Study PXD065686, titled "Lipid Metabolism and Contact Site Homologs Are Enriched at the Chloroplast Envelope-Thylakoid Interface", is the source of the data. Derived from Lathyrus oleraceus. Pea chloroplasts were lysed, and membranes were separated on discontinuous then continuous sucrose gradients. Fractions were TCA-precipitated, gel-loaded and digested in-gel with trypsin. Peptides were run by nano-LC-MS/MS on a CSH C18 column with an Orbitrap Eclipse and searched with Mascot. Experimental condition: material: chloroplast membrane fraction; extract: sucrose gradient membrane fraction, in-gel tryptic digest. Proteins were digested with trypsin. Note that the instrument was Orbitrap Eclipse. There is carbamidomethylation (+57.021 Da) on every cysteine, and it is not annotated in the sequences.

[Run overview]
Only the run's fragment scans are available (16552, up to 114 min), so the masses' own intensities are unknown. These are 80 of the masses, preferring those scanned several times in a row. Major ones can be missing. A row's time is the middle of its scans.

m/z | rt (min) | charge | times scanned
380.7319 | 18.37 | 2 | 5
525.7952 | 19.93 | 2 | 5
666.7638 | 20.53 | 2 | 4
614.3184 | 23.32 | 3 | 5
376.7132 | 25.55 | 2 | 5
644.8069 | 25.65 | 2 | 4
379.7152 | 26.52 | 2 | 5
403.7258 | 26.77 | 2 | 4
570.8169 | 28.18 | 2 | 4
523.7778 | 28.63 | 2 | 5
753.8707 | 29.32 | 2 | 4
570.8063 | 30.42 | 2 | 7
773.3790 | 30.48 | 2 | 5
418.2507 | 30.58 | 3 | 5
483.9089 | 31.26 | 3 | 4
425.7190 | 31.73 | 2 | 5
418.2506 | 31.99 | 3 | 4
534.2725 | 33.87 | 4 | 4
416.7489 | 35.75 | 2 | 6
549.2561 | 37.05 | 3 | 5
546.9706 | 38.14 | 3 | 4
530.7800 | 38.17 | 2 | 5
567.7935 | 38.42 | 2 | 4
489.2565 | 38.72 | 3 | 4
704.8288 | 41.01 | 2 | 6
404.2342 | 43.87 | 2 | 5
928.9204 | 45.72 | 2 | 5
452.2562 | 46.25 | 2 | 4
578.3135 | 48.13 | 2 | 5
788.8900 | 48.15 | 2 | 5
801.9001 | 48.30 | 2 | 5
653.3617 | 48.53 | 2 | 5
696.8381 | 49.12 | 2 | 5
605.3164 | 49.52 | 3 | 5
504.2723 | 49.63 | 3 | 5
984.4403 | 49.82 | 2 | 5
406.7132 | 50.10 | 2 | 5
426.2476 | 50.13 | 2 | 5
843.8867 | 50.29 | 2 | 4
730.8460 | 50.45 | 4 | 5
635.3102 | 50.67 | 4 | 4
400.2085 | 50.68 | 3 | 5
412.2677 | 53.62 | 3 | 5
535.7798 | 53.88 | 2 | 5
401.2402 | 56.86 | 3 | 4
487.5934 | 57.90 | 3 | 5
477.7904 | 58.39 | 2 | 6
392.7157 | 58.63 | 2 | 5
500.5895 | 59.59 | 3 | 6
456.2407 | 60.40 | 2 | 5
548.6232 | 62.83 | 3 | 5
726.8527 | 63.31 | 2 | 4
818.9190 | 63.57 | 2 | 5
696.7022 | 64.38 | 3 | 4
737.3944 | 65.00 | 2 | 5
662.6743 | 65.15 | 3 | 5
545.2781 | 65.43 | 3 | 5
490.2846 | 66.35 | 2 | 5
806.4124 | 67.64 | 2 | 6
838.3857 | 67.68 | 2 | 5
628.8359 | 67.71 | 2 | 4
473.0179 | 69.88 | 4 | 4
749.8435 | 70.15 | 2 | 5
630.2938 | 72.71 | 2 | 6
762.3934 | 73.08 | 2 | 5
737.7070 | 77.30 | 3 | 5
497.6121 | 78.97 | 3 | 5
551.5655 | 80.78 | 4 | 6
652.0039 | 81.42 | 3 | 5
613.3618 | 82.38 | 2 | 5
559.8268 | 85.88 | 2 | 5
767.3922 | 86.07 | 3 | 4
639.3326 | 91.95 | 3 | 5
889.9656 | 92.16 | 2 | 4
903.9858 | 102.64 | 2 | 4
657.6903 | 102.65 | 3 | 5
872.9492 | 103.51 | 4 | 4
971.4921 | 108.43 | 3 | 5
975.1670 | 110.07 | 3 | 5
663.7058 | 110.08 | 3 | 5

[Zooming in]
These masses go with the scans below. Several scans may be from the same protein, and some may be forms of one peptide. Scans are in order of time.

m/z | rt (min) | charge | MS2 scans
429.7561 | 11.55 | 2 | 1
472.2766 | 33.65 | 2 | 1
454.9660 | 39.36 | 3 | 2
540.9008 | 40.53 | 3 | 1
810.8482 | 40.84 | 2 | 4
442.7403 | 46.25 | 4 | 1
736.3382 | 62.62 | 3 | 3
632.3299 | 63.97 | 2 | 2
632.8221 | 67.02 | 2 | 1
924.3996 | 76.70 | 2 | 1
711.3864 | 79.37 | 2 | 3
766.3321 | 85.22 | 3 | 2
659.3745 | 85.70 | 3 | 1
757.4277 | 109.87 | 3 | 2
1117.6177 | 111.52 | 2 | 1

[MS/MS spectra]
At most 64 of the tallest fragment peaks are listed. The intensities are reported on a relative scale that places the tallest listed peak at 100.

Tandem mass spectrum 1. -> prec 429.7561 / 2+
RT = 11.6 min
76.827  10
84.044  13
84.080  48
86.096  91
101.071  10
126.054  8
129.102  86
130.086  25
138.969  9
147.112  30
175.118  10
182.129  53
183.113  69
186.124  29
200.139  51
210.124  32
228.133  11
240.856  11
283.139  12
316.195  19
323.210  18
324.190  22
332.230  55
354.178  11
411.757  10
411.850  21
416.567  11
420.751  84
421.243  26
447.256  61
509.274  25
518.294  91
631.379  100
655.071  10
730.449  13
Peak assignments: 84.044 [Q-NH3 immonium], 84.080 [K-NH3 immonium], 86.096 [L/I immonium], 101.071 [a1], 129.102 [y1-H2O], 130.086 [y1-NH3], 147.112 [y1], 186.124 [int(GK)], 200.139 [a2], 210.124 [b2-H2O], 228.133 [b2], 316.195 [y6^2+], 323.210 [b3-H2O], 324.190 [b3-NH3], 332.230 [y3], 420.751 [prec-H2O^2+], 421.243 [prec-NH3^2+], 447.256 [y4], 509.274 [b5-H2O], 518.294 [y5], 631.379 [y6], 730.449 [y7]
Top hit: QVLAN[Deamidated]GKK - confident
From: Cytochrome f (petA, P00155)

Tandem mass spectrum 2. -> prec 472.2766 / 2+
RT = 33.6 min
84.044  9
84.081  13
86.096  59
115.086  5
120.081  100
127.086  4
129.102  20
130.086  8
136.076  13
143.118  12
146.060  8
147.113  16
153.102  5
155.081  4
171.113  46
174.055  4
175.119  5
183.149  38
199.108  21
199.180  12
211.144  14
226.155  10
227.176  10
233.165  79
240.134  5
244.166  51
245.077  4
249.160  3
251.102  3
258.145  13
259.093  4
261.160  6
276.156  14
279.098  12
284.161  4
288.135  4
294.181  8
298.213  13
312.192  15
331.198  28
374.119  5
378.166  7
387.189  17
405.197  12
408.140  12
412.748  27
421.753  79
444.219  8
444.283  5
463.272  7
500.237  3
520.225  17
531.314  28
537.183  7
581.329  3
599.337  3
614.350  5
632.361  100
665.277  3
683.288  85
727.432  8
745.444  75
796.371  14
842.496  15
Peak assignments: 84.081 [K-NH3 immonium], 86.096 [L/I immonium], 129.102 [y1-H2O], 130.086 [y1-NH3], 147.113 [y1], 171.113 [a2], 183.149 [int(PL-CO)], 199.108 [b2], 211.144 [int(PL)], 226.155 [y2-H2O], 244.166 [y2], 294.181 [b3-H2O], 312.192 [b3], 331.198 [y3], 412.748 [y8-H2O^2+], 421.753 [y8^2+], 444.283 [y4], 463.272 [prec-H2O^2+], 531.314 [y5], 599.337 [int(PLTSIS)], 614.350 [y6-H2O], 632.361 [y6], 727.432 [y7-H2O], 745.444 [y7], 842.496 [y8]
Top hit: TPLTSISPK - confident
From: phosphatidate cytidylyltransferase (KIW84_054312, A0A9D4WU11)
Likely also present: FIYDEEK (2+, m/z 472.22): 261.160 [b2], 276.156 [y2], 405.197 [y3], 520.225 [y4], 683.288 [y5], 796.371 [y6]

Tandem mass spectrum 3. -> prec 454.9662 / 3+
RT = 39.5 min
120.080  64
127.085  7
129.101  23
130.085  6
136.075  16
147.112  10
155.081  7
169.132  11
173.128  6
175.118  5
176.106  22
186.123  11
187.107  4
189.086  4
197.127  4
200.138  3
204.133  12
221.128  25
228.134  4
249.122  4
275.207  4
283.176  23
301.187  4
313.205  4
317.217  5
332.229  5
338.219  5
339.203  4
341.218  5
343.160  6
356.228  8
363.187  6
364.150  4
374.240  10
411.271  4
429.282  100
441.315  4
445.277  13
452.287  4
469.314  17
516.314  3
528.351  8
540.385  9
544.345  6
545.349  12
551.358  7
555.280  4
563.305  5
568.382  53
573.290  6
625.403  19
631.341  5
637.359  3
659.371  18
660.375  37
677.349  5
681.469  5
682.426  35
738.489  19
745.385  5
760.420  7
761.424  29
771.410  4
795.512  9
Peak assignments: 127.085 [int(GP-CO)], 129.101 [y1-H2O], 130.085 [y1-NH3], 147.112 [y1], 155.081 [int(GP)], 169.132 [int(PV-CO)], 186.123 [int(GK)], 197.127 [int(PV)], 200.138 [int(NI-CO)], 228.134 [int(NI)], 275.207 [y2], 283.176 [int(PGK)], 313.205 [y6^2+], 332.229 [y3], 338.219 [b3-H2O], 339.203 [b3-NH3], 341.218 [int(NIL)], 356.228 [b3], 411.271 [y4-H2O], 429.282 [y4], 441.315 [a4], 452.287 [b4-NH3], 469.314 [b4], 528.351 [y5], 540.385 [a5], 551.358 [b5-NH3], 568.382 [b5], 625.403 [y6], 681.469 [b6], 682.426 [y7], 738.489 [b7], 795.512 [y8]
Top hit: KNILVIGPVPGKK - confident
From: Cytochrome f (petA, P00155)
Likely also present: FTDVAGLGK (2+, m/z 454.25): 204.133 [y2], 249.122 [b2], 317.217 [y3], 364.150 [b3], 374.240 [y4], 445.277 [y5], 544.345 [y6], 659.371 [y7], 760.420 [y8]

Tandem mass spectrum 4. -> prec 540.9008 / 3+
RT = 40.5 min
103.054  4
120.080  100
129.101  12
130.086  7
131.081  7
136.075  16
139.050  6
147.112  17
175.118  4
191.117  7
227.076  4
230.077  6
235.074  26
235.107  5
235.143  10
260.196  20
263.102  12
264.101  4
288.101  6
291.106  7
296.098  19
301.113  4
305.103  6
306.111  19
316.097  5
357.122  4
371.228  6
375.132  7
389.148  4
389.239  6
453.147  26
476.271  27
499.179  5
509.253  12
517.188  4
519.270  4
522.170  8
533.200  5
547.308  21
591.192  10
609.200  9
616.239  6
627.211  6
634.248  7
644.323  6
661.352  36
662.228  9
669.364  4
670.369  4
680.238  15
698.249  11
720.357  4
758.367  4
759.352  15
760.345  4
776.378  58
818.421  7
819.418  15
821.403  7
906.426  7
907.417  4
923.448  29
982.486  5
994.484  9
Peak assignments: 120.080 [F immonium], 129.101 [y1-H2O], 130.086 [y1-NH3], 147.112 [y1], 230.077 [int(DN)], 235.074 [b2], 235.107 [int(FD-CO)], 260.196 [y2], 263.102 [int(FD)], 288.101 [b3-H2O], 301.113 [int(DNA)], 306.111 [b3], 371.228 [y3-H2O], 389.148 [b4-CH4SO], 389.239 [y3], 453.147 [b4], 476.271 [y4], 522.170 [b5-H2O], 547.308 [y5], 609.200 [b6-H2O], 627.211 [b6], 634.248 [b7-CH4SO], 644.323 [y6-NH3], 661.352 [y6], 680.238 [b7-H2O], 698.249 [b7], 758.367 [y7-H2O], 759.352 [y7-NH3], 776.378 [y7], 906.426 [y8-NH3], 923.448 [y8], 994.484 [y9]
Top hit: M[Oxidation]SAM[Oxidation]SSAFDNASELK - confident
From: ATP synthase gamma chain, chloroplastic (ATPC, P28552)

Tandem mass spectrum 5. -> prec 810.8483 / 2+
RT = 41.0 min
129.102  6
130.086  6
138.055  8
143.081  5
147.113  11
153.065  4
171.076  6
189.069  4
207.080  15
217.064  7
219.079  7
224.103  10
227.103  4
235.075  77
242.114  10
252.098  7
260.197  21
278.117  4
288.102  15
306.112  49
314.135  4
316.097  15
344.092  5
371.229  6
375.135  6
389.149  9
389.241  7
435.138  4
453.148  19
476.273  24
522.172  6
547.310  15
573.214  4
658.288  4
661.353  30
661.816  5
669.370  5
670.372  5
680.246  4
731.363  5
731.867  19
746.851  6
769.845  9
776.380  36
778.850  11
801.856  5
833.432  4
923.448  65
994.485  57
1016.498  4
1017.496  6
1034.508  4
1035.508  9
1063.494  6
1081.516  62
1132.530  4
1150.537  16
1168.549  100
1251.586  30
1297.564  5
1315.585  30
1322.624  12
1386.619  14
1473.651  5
Same neutral mass as scan 4, at another charge. The peaks in common include scan 4's y2, y3, y4, y5, y6, y7, y8 and y9.
Peak assignments: 129.102 [y1-H2O], 130.086 [y1-NH3], 147.113 [y1], 171.076 [b2-CH4SO], 207.080 [a2], 217.064 [b2-H2O], 219.079 [int(AM[Oxidation])], 235.075 [b2], 242.114 [b3-CH4SO], 260.197 [y2], 278.117 [a3], 288.102 [b3-H2O], 306.112 [b3], 371.229 [y3-H2O], 389.149 [b4-CH4SO], 389.241 [y3], 435.138 [b4-H2O], 453.148 [b4], 476.273 [y4], 522.172 [b5-H2O], 547.310 [y5], 661.353 [y6], 776.380 [y7], 778.850 [prec-CH4SO^2+], 923.448 [y8], 994.485 [y9], 1081.516 [y10], 1150.537 [y11-H2O], 1168.549 [y11], 1251.586 [y12-CH4SO], 1297.564 [y12-H2O], 1315.585 [y12], 1322.624 [y13-CH4SO], 1386.619 [y13], 1473.651 [y14]
Top hit: M[Oxidation]SAM[Oxidation]SSAFDNASELK - confident
From: ATP synthase gamma chain, chloroplastic (ATPC, P28552)

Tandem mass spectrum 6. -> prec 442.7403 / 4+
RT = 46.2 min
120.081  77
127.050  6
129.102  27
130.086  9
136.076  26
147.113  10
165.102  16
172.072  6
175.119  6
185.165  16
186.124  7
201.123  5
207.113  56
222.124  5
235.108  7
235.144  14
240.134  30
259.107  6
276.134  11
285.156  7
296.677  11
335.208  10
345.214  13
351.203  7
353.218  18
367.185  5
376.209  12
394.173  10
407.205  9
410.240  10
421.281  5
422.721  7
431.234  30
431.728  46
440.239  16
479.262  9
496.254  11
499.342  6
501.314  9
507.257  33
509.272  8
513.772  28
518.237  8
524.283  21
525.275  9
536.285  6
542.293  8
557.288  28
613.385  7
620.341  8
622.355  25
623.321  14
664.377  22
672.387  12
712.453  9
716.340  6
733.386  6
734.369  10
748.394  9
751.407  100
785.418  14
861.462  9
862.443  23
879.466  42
Peak assignments: 120.081 [F immonium], 129.102 [y1-H2O], 130.086 [y1-NH3], 136.076 [Y immonium], 147.113 [y1], 172.072 [int(GN)], 201.123 [int(LS)], 207.113 [int(SF-CO)], 235.108 [int(SF)], 240.134 [b2-H2O], 276.134 [int(FQ)], 285.156 [int(IGN)], 345.214 [y3], 353.218 [b3-H2O], 376.209 [y6^2+], 407.205 [int(SYR)], 410.240 [b4-H2O], 431.234 [y7-H2O^2+], 431.728 [y7-NH3^2+], 440.239 [y7^2+], 501.314 [y4], 509.272 [b9^2+], 513.772 [y8^2+], 524.283 [b5-H2O], 542.293 [b5], 557.288 [y9^2+], 664.377 [y5], 751.407 [y6], 861.462 [y7-H2O], 862.443 [y7-NH3], 879.466 [y7]
Top hit: EKIGNLSFQSYRPTK - confident
From: Cytochrome f (petA, P00155)

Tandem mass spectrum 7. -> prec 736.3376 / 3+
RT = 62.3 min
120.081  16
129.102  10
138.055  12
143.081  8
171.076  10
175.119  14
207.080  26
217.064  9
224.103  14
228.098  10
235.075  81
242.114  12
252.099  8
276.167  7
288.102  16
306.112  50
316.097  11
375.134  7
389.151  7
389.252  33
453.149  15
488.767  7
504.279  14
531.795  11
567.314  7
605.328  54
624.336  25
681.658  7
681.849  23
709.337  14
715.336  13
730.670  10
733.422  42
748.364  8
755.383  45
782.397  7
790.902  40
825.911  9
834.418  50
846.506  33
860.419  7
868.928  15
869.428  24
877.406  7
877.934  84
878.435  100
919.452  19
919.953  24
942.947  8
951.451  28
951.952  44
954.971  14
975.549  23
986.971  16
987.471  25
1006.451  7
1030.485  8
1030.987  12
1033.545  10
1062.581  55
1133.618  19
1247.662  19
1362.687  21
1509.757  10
Against scan 5, this peptide measures about 586.31 Da heavier. The peaks in common include scan 5's b2, b3 and b4. Shifted by that mass: that scan's y1 to 733.422 (y6 here), y2 to 846.506 (y7 here), y3 to 975.549 (y8 here), y4 to 1062.581 (y9 here), y5 to 1133.618 (y10 here).
Peak assignments: 120.081 [F immonium], 171.076 [b2-CH4SO], 175.119 [y1], 207.080 [a2], 217.064 [b2-H2O], 235.075 [b2], 242.114 [b3-CH4SO], 276.167 [y2], 288.102 [b3-H2O], 306.112 [b3], 389.151 [b4-CH4SO], 389.252 [y3], 453.149 [b4], 504.279 [y4], 531.795 [y9^2+], 567.314 [y10^2+], 605.328 [y5], 624.336 [y11^2+], 681.849 [y12^2+], 730.670 [prec-NH3^3+], 733.422 [y6], 755.383 [y13^2+], 790.902 [y14^2+], 825.911 [y15-NH3^2+], 834.418 [y15^2+], 846.506 [y7], 868.928 [y16-H2O^2+], 869.428 [y16-NH3^2+], 877.934 [y16^2+], 878.435 [y16^2+ isotope], 919.452 [y17-CH4SO^2+], 919.953 [y17-CH4SO^2+ isotope], 942.947 [y17-NH3^2+], 951.451 [y17^2+], 951.952 [y17^2+ isotope], 954.971 [y18-CH4SO^2+], 975.549 [y8], 986.971 [y18^2+], 987.471 [y18^2+ isotope], 1030.485 [y19^2+], 1030.987 [y19^2+ isotope], 1062.581 [y9], 1133.618 [y10], 1247.662 [y11], 1362.687 [y12], 1509.757 [y13]
Top hit: M[Oxidation]SAM[Oxidation]SSAFDNASELKTDLTR - confident
From: ATP synthase gamma chain, chloroplastic (ATPC, P28552)

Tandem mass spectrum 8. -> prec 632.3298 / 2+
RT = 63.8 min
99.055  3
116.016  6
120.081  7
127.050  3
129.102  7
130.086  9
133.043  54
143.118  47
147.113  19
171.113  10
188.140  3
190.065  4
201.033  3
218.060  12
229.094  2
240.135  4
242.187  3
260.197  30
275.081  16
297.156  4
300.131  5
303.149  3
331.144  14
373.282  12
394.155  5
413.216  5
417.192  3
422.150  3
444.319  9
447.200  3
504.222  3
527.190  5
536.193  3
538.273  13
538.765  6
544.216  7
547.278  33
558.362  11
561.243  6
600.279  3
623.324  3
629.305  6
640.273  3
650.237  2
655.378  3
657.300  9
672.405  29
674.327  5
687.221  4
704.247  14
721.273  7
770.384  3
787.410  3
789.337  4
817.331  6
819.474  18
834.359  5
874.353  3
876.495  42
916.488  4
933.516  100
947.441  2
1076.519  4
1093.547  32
Peak assignments: 120.081 [F immonium], 129.102 [y1-H2O], 130.086 [y1-NH3], 133.043 [C(cam) immonium], 143.118 [a2], 147.113 [y1], 171.113 [b2], 190.065 [int(CG-CO)], 218.060 [int(CG)], 229.094 [int(NN)], 242.187 [y2-H2O], 260.197 [y2], 275.081 [int(CGG)], 300.131 [int(NNA)], 303.149 [a3], 331.144 [b3], 373.282 [y3], 413.216 [int(NNAI)], 422.150 [int(CGGF)], 444.319 [y4], 447.200 [int(FNNA)], 538.765 [y10-NH3^2+], 547.278 [y10^2+], 558.362 [y5], 623.324 [prec-H2O^2+], 655.378 [y6-NH3], 672.405 [y6], 819.474 [y7], 874.353 [b9-NH3], 876.495 [y8], 916.488 [y9-NH3], 933.516 [y9], 1076.519 [y10-NH3], 1093.547 [y10]
Top hit: GLCGGFNNAILK - confident
From: ATP synthase gamma chain, chloroplastic (ATPC, P28552)

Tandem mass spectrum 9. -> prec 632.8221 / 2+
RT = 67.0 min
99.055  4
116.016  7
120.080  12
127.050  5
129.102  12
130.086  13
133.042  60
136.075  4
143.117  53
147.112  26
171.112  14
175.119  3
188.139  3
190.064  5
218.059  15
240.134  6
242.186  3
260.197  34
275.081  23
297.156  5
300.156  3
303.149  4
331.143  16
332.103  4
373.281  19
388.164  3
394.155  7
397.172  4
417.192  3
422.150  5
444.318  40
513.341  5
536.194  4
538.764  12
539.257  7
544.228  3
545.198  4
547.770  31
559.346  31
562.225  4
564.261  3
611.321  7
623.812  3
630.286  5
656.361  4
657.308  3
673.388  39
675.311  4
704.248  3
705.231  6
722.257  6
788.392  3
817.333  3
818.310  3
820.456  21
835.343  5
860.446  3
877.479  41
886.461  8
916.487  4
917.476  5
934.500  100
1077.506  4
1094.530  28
Against scan 8, the neutral mass is about 0.98 Da heavier. The peaks in common include that scan's b2, b3, y1, y2, y3 and y4. Shifted by that mass: scan 8's y5 to 559.346, y6 to 673.388, y7 to 820.456, y8 to 877.479, y9 to 934.500.
Peak assignments: 120.080 [F immonium], 129.102 [y1-H2O], 130.086 [y1-NH3], 133.042 [C(cam) immonium], 143.117 [a2], 147.112 [y1], 171.112 [b2], 190.064 [int(CG-CO)], 218.059 [int(CG)], 242.186 [y2-H2O], 260.197 [y2], 275.081 [int(CGG)], 300.156 [int(N[Deamidated]AI)], 303.149 [a3], 331.143 [b3], 373.281 [y3], 388.164 [b4], 422.150 [int(CGGF)], 444.318 [y4], 539.257 [y10-NH3^2+], 547.770 [y10^2+], 559.346 [y5], 623.812 [prec-H2O^2+], 656.361 [y6-NH3], 673.388 [y6], 820.456 [y7], 860.446 [y8-NH3], 877.479 [y8], 917.476 [y9-NH3], 934.500 [y9], 1077.506 [y10-NH3], 1094.530 [y10]
Top hit: GLCGGFNN[Deamidated]AILK - confident
From: ATP synthase gamma chain, chloroplastic (ATPC, P28552)

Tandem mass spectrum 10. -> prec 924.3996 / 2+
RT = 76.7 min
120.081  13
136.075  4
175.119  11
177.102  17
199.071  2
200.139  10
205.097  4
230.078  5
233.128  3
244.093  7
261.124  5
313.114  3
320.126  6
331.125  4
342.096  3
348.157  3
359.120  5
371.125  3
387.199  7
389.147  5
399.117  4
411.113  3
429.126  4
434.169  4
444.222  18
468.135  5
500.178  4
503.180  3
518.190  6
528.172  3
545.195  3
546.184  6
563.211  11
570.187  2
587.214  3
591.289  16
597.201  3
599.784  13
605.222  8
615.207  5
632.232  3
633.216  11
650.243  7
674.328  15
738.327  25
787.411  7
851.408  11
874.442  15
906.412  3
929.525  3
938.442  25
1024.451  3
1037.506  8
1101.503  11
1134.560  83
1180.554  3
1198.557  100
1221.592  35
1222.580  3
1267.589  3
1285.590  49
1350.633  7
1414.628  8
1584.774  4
Peak assignments: 120.081 [F immonium], 136.075 [Y immonium], 175.119 [y1], 177.102 [a2], 205.097 [b2], 230.078 [int(DN)], 233.128 [int(PY-CO)], 244.093 [int(NE)], 261.124 [int(PY)], 313.114 [int(NES-H2O)], 320.126 [b3], 331.125 [int(NES)], 348.157 [int(SPY)], 359.120 [int(DNE)], 387.199 [y3], 434.169 [b4], 444.222 [y4], 545.195 [b5-H2O], 546.184 [b5-NH3], 563.211 [b5], 591.289 [y5], 599.784 [y10^2+], 632.232 [b6-H2O], 633.216 [b6-NH3], 650.243 [b6], 674.328 [y6-CH4SO], 738.327 [y6], 787.411 [y7-CH4SO], 851.408 [y7], 874.442 [y8-CH4SO], 938.442 [y8], 1037.506 [y9-CH4SO], 1101.503 [y9], 1134.560 [y10-CH4SO], 1180.554 [y10-H2O], 1198.557 [y10], 1221.592 [y11-CH4SO], 1267.589 [y11-H2O], 1285.590 [y11], 1350.633 [y12-CH4SO], 1414.628 [y12]
Top hit: GFDNESPYSIM[Oxidation]FGPDR - confident
From: a variant or close relative of Calnexin homolog (O82709)

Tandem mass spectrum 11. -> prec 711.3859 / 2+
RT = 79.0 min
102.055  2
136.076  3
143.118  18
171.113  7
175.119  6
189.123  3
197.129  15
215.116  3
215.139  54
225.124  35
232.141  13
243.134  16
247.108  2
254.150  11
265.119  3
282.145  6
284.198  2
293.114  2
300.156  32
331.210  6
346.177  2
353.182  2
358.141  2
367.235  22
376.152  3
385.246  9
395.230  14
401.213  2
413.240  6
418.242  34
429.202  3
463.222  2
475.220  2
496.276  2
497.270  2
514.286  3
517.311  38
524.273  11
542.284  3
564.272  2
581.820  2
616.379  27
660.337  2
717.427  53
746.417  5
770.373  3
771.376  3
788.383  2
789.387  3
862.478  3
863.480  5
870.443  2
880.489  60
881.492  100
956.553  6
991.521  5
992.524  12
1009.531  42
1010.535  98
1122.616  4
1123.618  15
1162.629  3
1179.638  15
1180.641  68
Peak assignments: 102.055 [a1], 136.076 [Y immonium], 143.118 [int(LG-CO)], 171.113 [int(LG)], 175.119 [y1], 215.116 [y2-NH3], 215.139 [a2], 225.124 [b2-H2O], 232.141 [y2], 243.134 [b2], 247.108 [int(YT-H2O)], 265.119 [int(YT)], 282.145 [b3-H2O], 284.198 [int(LGL)], 293.114 [int(EY)], 300.156 [b3], 331.210 [y3], 385.246 [a4], 395.230 [b4-H2O], 401.213 [y4-NH3], 413.240 [b4], 418.242 [y4], 463.222 [int(GLEY)], 514.286 [a5], 517.311 [y5], 524.273 [b5-H2O], 542.284 [b5], 616.379 [y6], 717.427 [y7], 788.383 [b7-H2O], 862.478 [y8-H2O], 880.489 [y8], 991.521 [y9-H2O], 1009.531 [y9], 1122.616 [y10], 1179.638 [y11]
Top hit: ELGLEYTVVSVGR - confident
From: ATP synthase gamma chain, chloroplastic (ATPC, P28552)

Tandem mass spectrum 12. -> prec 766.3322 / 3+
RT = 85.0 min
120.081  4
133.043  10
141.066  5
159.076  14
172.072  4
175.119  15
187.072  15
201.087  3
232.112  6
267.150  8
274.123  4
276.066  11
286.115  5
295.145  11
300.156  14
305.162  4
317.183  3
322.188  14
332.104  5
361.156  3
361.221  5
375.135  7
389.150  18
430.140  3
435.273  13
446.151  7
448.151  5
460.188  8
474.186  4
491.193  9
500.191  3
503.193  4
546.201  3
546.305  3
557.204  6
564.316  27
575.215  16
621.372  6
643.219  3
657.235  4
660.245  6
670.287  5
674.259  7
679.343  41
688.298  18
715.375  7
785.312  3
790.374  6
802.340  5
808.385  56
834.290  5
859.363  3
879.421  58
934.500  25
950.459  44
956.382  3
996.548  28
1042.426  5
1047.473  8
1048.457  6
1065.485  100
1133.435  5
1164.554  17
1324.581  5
Peak assignments: 120.081 [F immonium], 133.043 [C(cam) immonium], 159.076 [a2], 172.072 [int(NG)], 175.119 [y1], 187.072 [b2], 201.087 [int(AE)], 274.123 [int(IC)], 276.066 [int(CD)], 286.115 [int(NGN)], 300.156 [b3], 305.162 [y2-NH3], 322.188 [y2], 332.104 [int(GNC)], 375.135 [int(CVD)], 389.150 [int(ICD)], 435.273 [y3], 460.188 [b4], 503.193 [int(CDIN)], 546.305 [y4-H2O], 557.204 [b5-H2O], 564.316 [y4], 575.215 [b5], 670.287 [b6-H2O], 679.343 [y5], 688.298 [b6], 785.312 [b7-NH3], 790.374 [y6-H2O], 802.340 [b7], 808.385 [y6], 859.363 [b8], 879.421 [y7], 950.459 [y8], 956.382 [b9-NH3], 1047.473 [y9-H2O], 1048.457 [y9-NH3], 1065.485 [y9], 1133.435 [b10], 1164.554 [y10], 1324.581 [y11]
Top hit: GEICDINGNCVDAAEDELFR - confident
From: ATP synthase gamma chain, chloroplastic (ATPC, P28552)

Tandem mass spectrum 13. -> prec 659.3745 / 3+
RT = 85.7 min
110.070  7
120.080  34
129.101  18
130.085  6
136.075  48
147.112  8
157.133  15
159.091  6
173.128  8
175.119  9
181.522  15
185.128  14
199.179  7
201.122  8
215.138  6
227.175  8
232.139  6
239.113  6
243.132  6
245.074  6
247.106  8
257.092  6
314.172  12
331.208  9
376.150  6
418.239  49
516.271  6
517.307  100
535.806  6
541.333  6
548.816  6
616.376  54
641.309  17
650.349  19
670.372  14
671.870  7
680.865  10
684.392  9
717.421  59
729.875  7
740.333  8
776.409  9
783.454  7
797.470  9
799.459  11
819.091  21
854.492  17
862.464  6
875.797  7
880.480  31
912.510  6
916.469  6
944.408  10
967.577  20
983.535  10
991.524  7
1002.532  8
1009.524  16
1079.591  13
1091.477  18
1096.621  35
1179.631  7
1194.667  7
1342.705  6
Compared with scan 11, the neutral mass is about 554.34 Da heavier. Shared peaks include that scan's y3, y4, y5, y6, y7, y8, y9 and y11. Moved by the same mass: that scan's b2 to 797.470 (b7 here), b3 to 854.492 (b8 here), b4 to 967.577 (b9 here), b5 to 1096.621 (b10 here).
Peak assignments: 136.075 [Y immonium], 157.133 [a2], 173.128 [int(TV-CO)], 175.119 [y1], 185.128 [b2], 201.122 [int(TV)], 215.138 [int(EL-CO)], 232.139 [y2], 243.132 [int(EL)], 314.172 [b3], 331.208 [y3], 418.239 [y4], 517.307 [y5], 548.816 [b10^2+], 616.376 [y6], 671.870 [b12-H2O^2+], 680.865 [b12^2+], 684.392 [b6], 717.421 [y7], 797.470 [b7], 854.492 [b8], 880.480 [y8], 967.577 [b9], 991.524 [y9-H2O], 1009.524 [y9], 1079.591 [b10-NH3], 1096.621 [b10], 1179.631 [y11]
Top hit: IAELKELGLEYTVVSVGR - confident
From: ATP synthase gamma chain, chloroplastic (ATPC, P28552)

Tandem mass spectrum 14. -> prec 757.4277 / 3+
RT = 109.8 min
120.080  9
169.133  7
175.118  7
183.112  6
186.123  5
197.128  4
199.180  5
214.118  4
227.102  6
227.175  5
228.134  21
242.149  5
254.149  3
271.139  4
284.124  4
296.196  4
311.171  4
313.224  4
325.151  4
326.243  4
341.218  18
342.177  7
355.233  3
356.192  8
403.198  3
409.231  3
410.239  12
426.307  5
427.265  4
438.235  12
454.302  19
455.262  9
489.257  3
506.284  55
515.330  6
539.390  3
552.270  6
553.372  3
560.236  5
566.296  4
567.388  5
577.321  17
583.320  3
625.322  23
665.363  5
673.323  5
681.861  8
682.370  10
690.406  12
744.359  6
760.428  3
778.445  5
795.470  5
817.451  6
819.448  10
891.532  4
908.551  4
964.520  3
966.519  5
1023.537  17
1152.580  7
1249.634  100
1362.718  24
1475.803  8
Peak assignments: 120.080 [F immonium], 175.118 [y1], 186.123 [int(NV-CO)], 199.180 [int(LI-CO)], 214.118 [int(NV)], 227.102 [int(PE)], 227.175 [int(LI)], 228.134 [int(LN)], 242.149 [b3], 271.139 [int(NVG)], 284.124 [int(PEG)], 326.243 [int(VLI)], 341.218 [int(GAVL)], 342.177 [int(NVGA)], 356.192 [b4], 409.231 [y3], 427.265 [a5], 438.235 [b5-NH3], 455.262 [b5], 489.257 [y4-NH3], 506.284 [y4], 560.236 [int(PEGFE)], 566.296 [b7-NH3], 577.321 [y5], 583.320 [b7], 625.322 [y11^2+], 665.363 [b8-NH3], 673.323 [int(PEGFEL)], 681.861 [y12^2+], 690.406 [y6], 778.445 [b9-NH3], 795.470 [b9], 819.448 [y7], 891.532 [b10-NH3], 908.551 [b10], 966.519 [y8], 1023.537 [y9], 1152.580 [y10], 1249.634 [y11], 1362.718 [y12], 1475.803 [y13]
Top hit: GALNVGAVLILPEGFELAPPHR - confident
From: Cytochrome f (petA, P00155)

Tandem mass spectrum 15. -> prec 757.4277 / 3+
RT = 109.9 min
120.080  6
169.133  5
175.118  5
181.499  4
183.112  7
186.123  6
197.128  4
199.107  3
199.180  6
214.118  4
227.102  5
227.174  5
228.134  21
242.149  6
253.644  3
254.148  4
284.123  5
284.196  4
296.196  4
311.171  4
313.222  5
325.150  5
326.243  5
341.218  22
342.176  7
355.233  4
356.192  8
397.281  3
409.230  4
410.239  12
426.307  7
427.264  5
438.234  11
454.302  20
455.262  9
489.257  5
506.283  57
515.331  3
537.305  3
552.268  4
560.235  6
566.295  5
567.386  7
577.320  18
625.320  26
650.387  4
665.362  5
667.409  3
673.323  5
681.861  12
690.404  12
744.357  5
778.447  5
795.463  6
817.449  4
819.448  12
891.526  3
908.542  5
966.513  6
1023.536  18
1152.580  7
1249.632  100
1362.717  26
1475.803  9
The same precursor as scan 14 and at about the same time. Shared peaks include that scan's y8, y9, y10, y11, y11^2+, y12, y12^2+ and y13.
Peak assignments: 120.080 [F immonium], 175.118 [y1], 186.123 [int(NV-CO)], 199.107 [int(PE-CO)], 199.180 [int(LI-CO)], 214.118 [int(NV)], 227.102 [int(PE)], 227.174 [int(LI)], 228.134 [int(LN)], 242.149 [b3], 253.644 [y4^2+], 284.123 [int(PEG)], 284.196 [int(AVL)], 326.243 [int(VLI)], 341.218 [int(GAVL)], 342.176 [int(NVGA)], 356.192 [b4], 397.281 [int(AVLI)], 409.230 [y3], 427.264 [a5], 438.234 [b5-NH3], 455.262 [b5], 489.257 [y4-NH3], 506.283 [y4], 560.235 [int(PEGFE)], 566.295 [b7-NH3], 577.320 [y5], 625.320 [y11^2+], 665.362 [b8-NH3], 673.323 [int(PEGFEL)], 681.861 [y12^2+], 690.404 [y6], 778.447 [b9-NH3], 819.448 [y7], 891.526 [b10-NH3], 966.513 [y8], 1023.536 [y9], 1152.580 [y10], 1249.632 [y11], 1362.717 [y12], 1475.803 [y13]
Top hit: GALNVGAVLILPEGFELAPPHR - confident
From: Cytochrome f (petA, P00155)

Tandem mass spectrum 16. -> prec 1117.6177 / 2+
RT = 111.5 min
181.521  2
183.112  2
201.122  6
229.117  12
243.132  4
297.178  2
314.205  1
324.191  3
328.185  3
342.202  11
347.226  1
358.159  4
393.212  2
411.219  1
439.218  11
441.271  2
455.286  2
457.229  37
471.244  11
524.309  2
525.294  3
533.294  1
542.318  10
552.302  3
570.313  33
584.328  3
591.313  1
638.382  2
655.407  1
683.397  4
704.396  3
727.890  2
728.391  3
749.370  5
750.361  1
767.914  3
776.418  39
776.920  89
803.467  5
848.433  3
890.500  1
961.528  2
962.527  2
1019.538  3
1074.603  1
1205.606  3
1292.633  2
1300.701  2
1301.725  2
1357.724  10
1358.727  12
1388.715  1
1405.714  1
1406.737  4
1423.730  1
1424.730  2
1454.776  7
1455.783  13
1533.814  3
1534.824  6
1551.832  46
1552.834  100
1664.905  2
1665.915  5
Peak assignments: 201.122 [a2], 229.117 [b2], 243.132 [int(EL)], 314.205 [a3], 324.191 [b3-H2O], 328.185 [int(VID)], 342.202 [b3], 347.226 [y3], 439.218 [b4-H2O], 441.271 [int(VIDI)], 455.286 [int(IDII)], 457.229 [b4], 533.294 [y5], 542.318 [a5], 552.302 [b5-H2O], 570.313 [b5], 591.313 [int(PPGPEL)], 655.407 [a6], 683.397 [b6], 727.890 [y14^2+], 728.391 [y14^2+ isotope], 749.370 [y7], 776.418 [y15^2+], 848.433 [y8], 961.528 [y9], 1074.603 [y10], 1300.701 [y12], 1357.724 [y13], 1358.727 [y13 isotope], 1454.776 [y14], 1455.783 [y14 isotope], 1533.814 [y15-H2O], 1551.832 [y15], 1664.905 [y16]
Top hit: EVIDIIPPGPELLVSEGESIK - confident
From: Cytochrome f (petA, P00155)

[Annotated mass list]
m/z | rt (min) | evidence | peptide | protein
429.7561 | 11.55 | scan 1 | QVLAN[Deamidated]GKK | petA
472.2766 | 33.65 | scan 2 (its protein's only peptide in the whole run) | TPLTSISPK | phosphatidate cytidylyltransferase (A0A9D4WU11) (rests on one peptide)
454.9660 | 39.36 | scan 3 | KNILVIGPVPGKK | petA
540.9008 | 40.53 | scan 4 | M[Oxidation]SAM[Oxidation]SSAFDNASELK | ATPC
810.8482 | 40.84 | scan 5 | M[Oxidation]SAM[Oxidation]SSAFDNASELK | ATPC
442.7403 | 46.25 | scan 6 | EKIGNLSFQSYRPTK | petA
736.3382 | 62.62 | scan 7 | M[Oxidation]SAM[Oxidation]SSAFDNASELKTDLTR | ATPC
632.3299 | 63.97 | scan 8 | GLCGGFNNAILK | ATPC
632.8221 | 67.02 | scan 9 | GLCGGFNN[Deamidated]AILK | ATPC
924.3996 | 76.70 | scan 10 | GFDNESPYSIM[Oxidation]FGPDR | a variant or close relative of Calnexin homolog (O82709)
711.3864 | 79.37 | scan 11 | ELGLEYTVVSVGR | ATPC
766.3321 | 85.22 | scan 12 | GEICDINGNCVDAAEDELFR | ATPC
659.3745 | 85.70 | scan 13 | IAELKELGLEYTVVSVGR | ATPC
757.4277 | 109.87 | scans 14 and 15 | GALNVGAVLILPEGFELAPPHR | petA
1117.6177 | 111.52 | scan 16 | EVIDIIPPGPELLVSEGESIK | petA

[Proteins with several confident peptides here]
- Scans 1, 3, 6, 14, 15 and 16: 5 peptides of Cytochrome f (petA, P00155). These scans cover residues 94-123, 130-157 and 237-257 of its 320 residues.
- Scans 4, 5, 7, 8, 9, 11, 12 and 13: 6 peptides of ATP synthase gamma chain, chloroplastic (ATPC, P28552). These scans cover residues 138-149, 155-172, 247-266 and 330-349 of its 376 residues.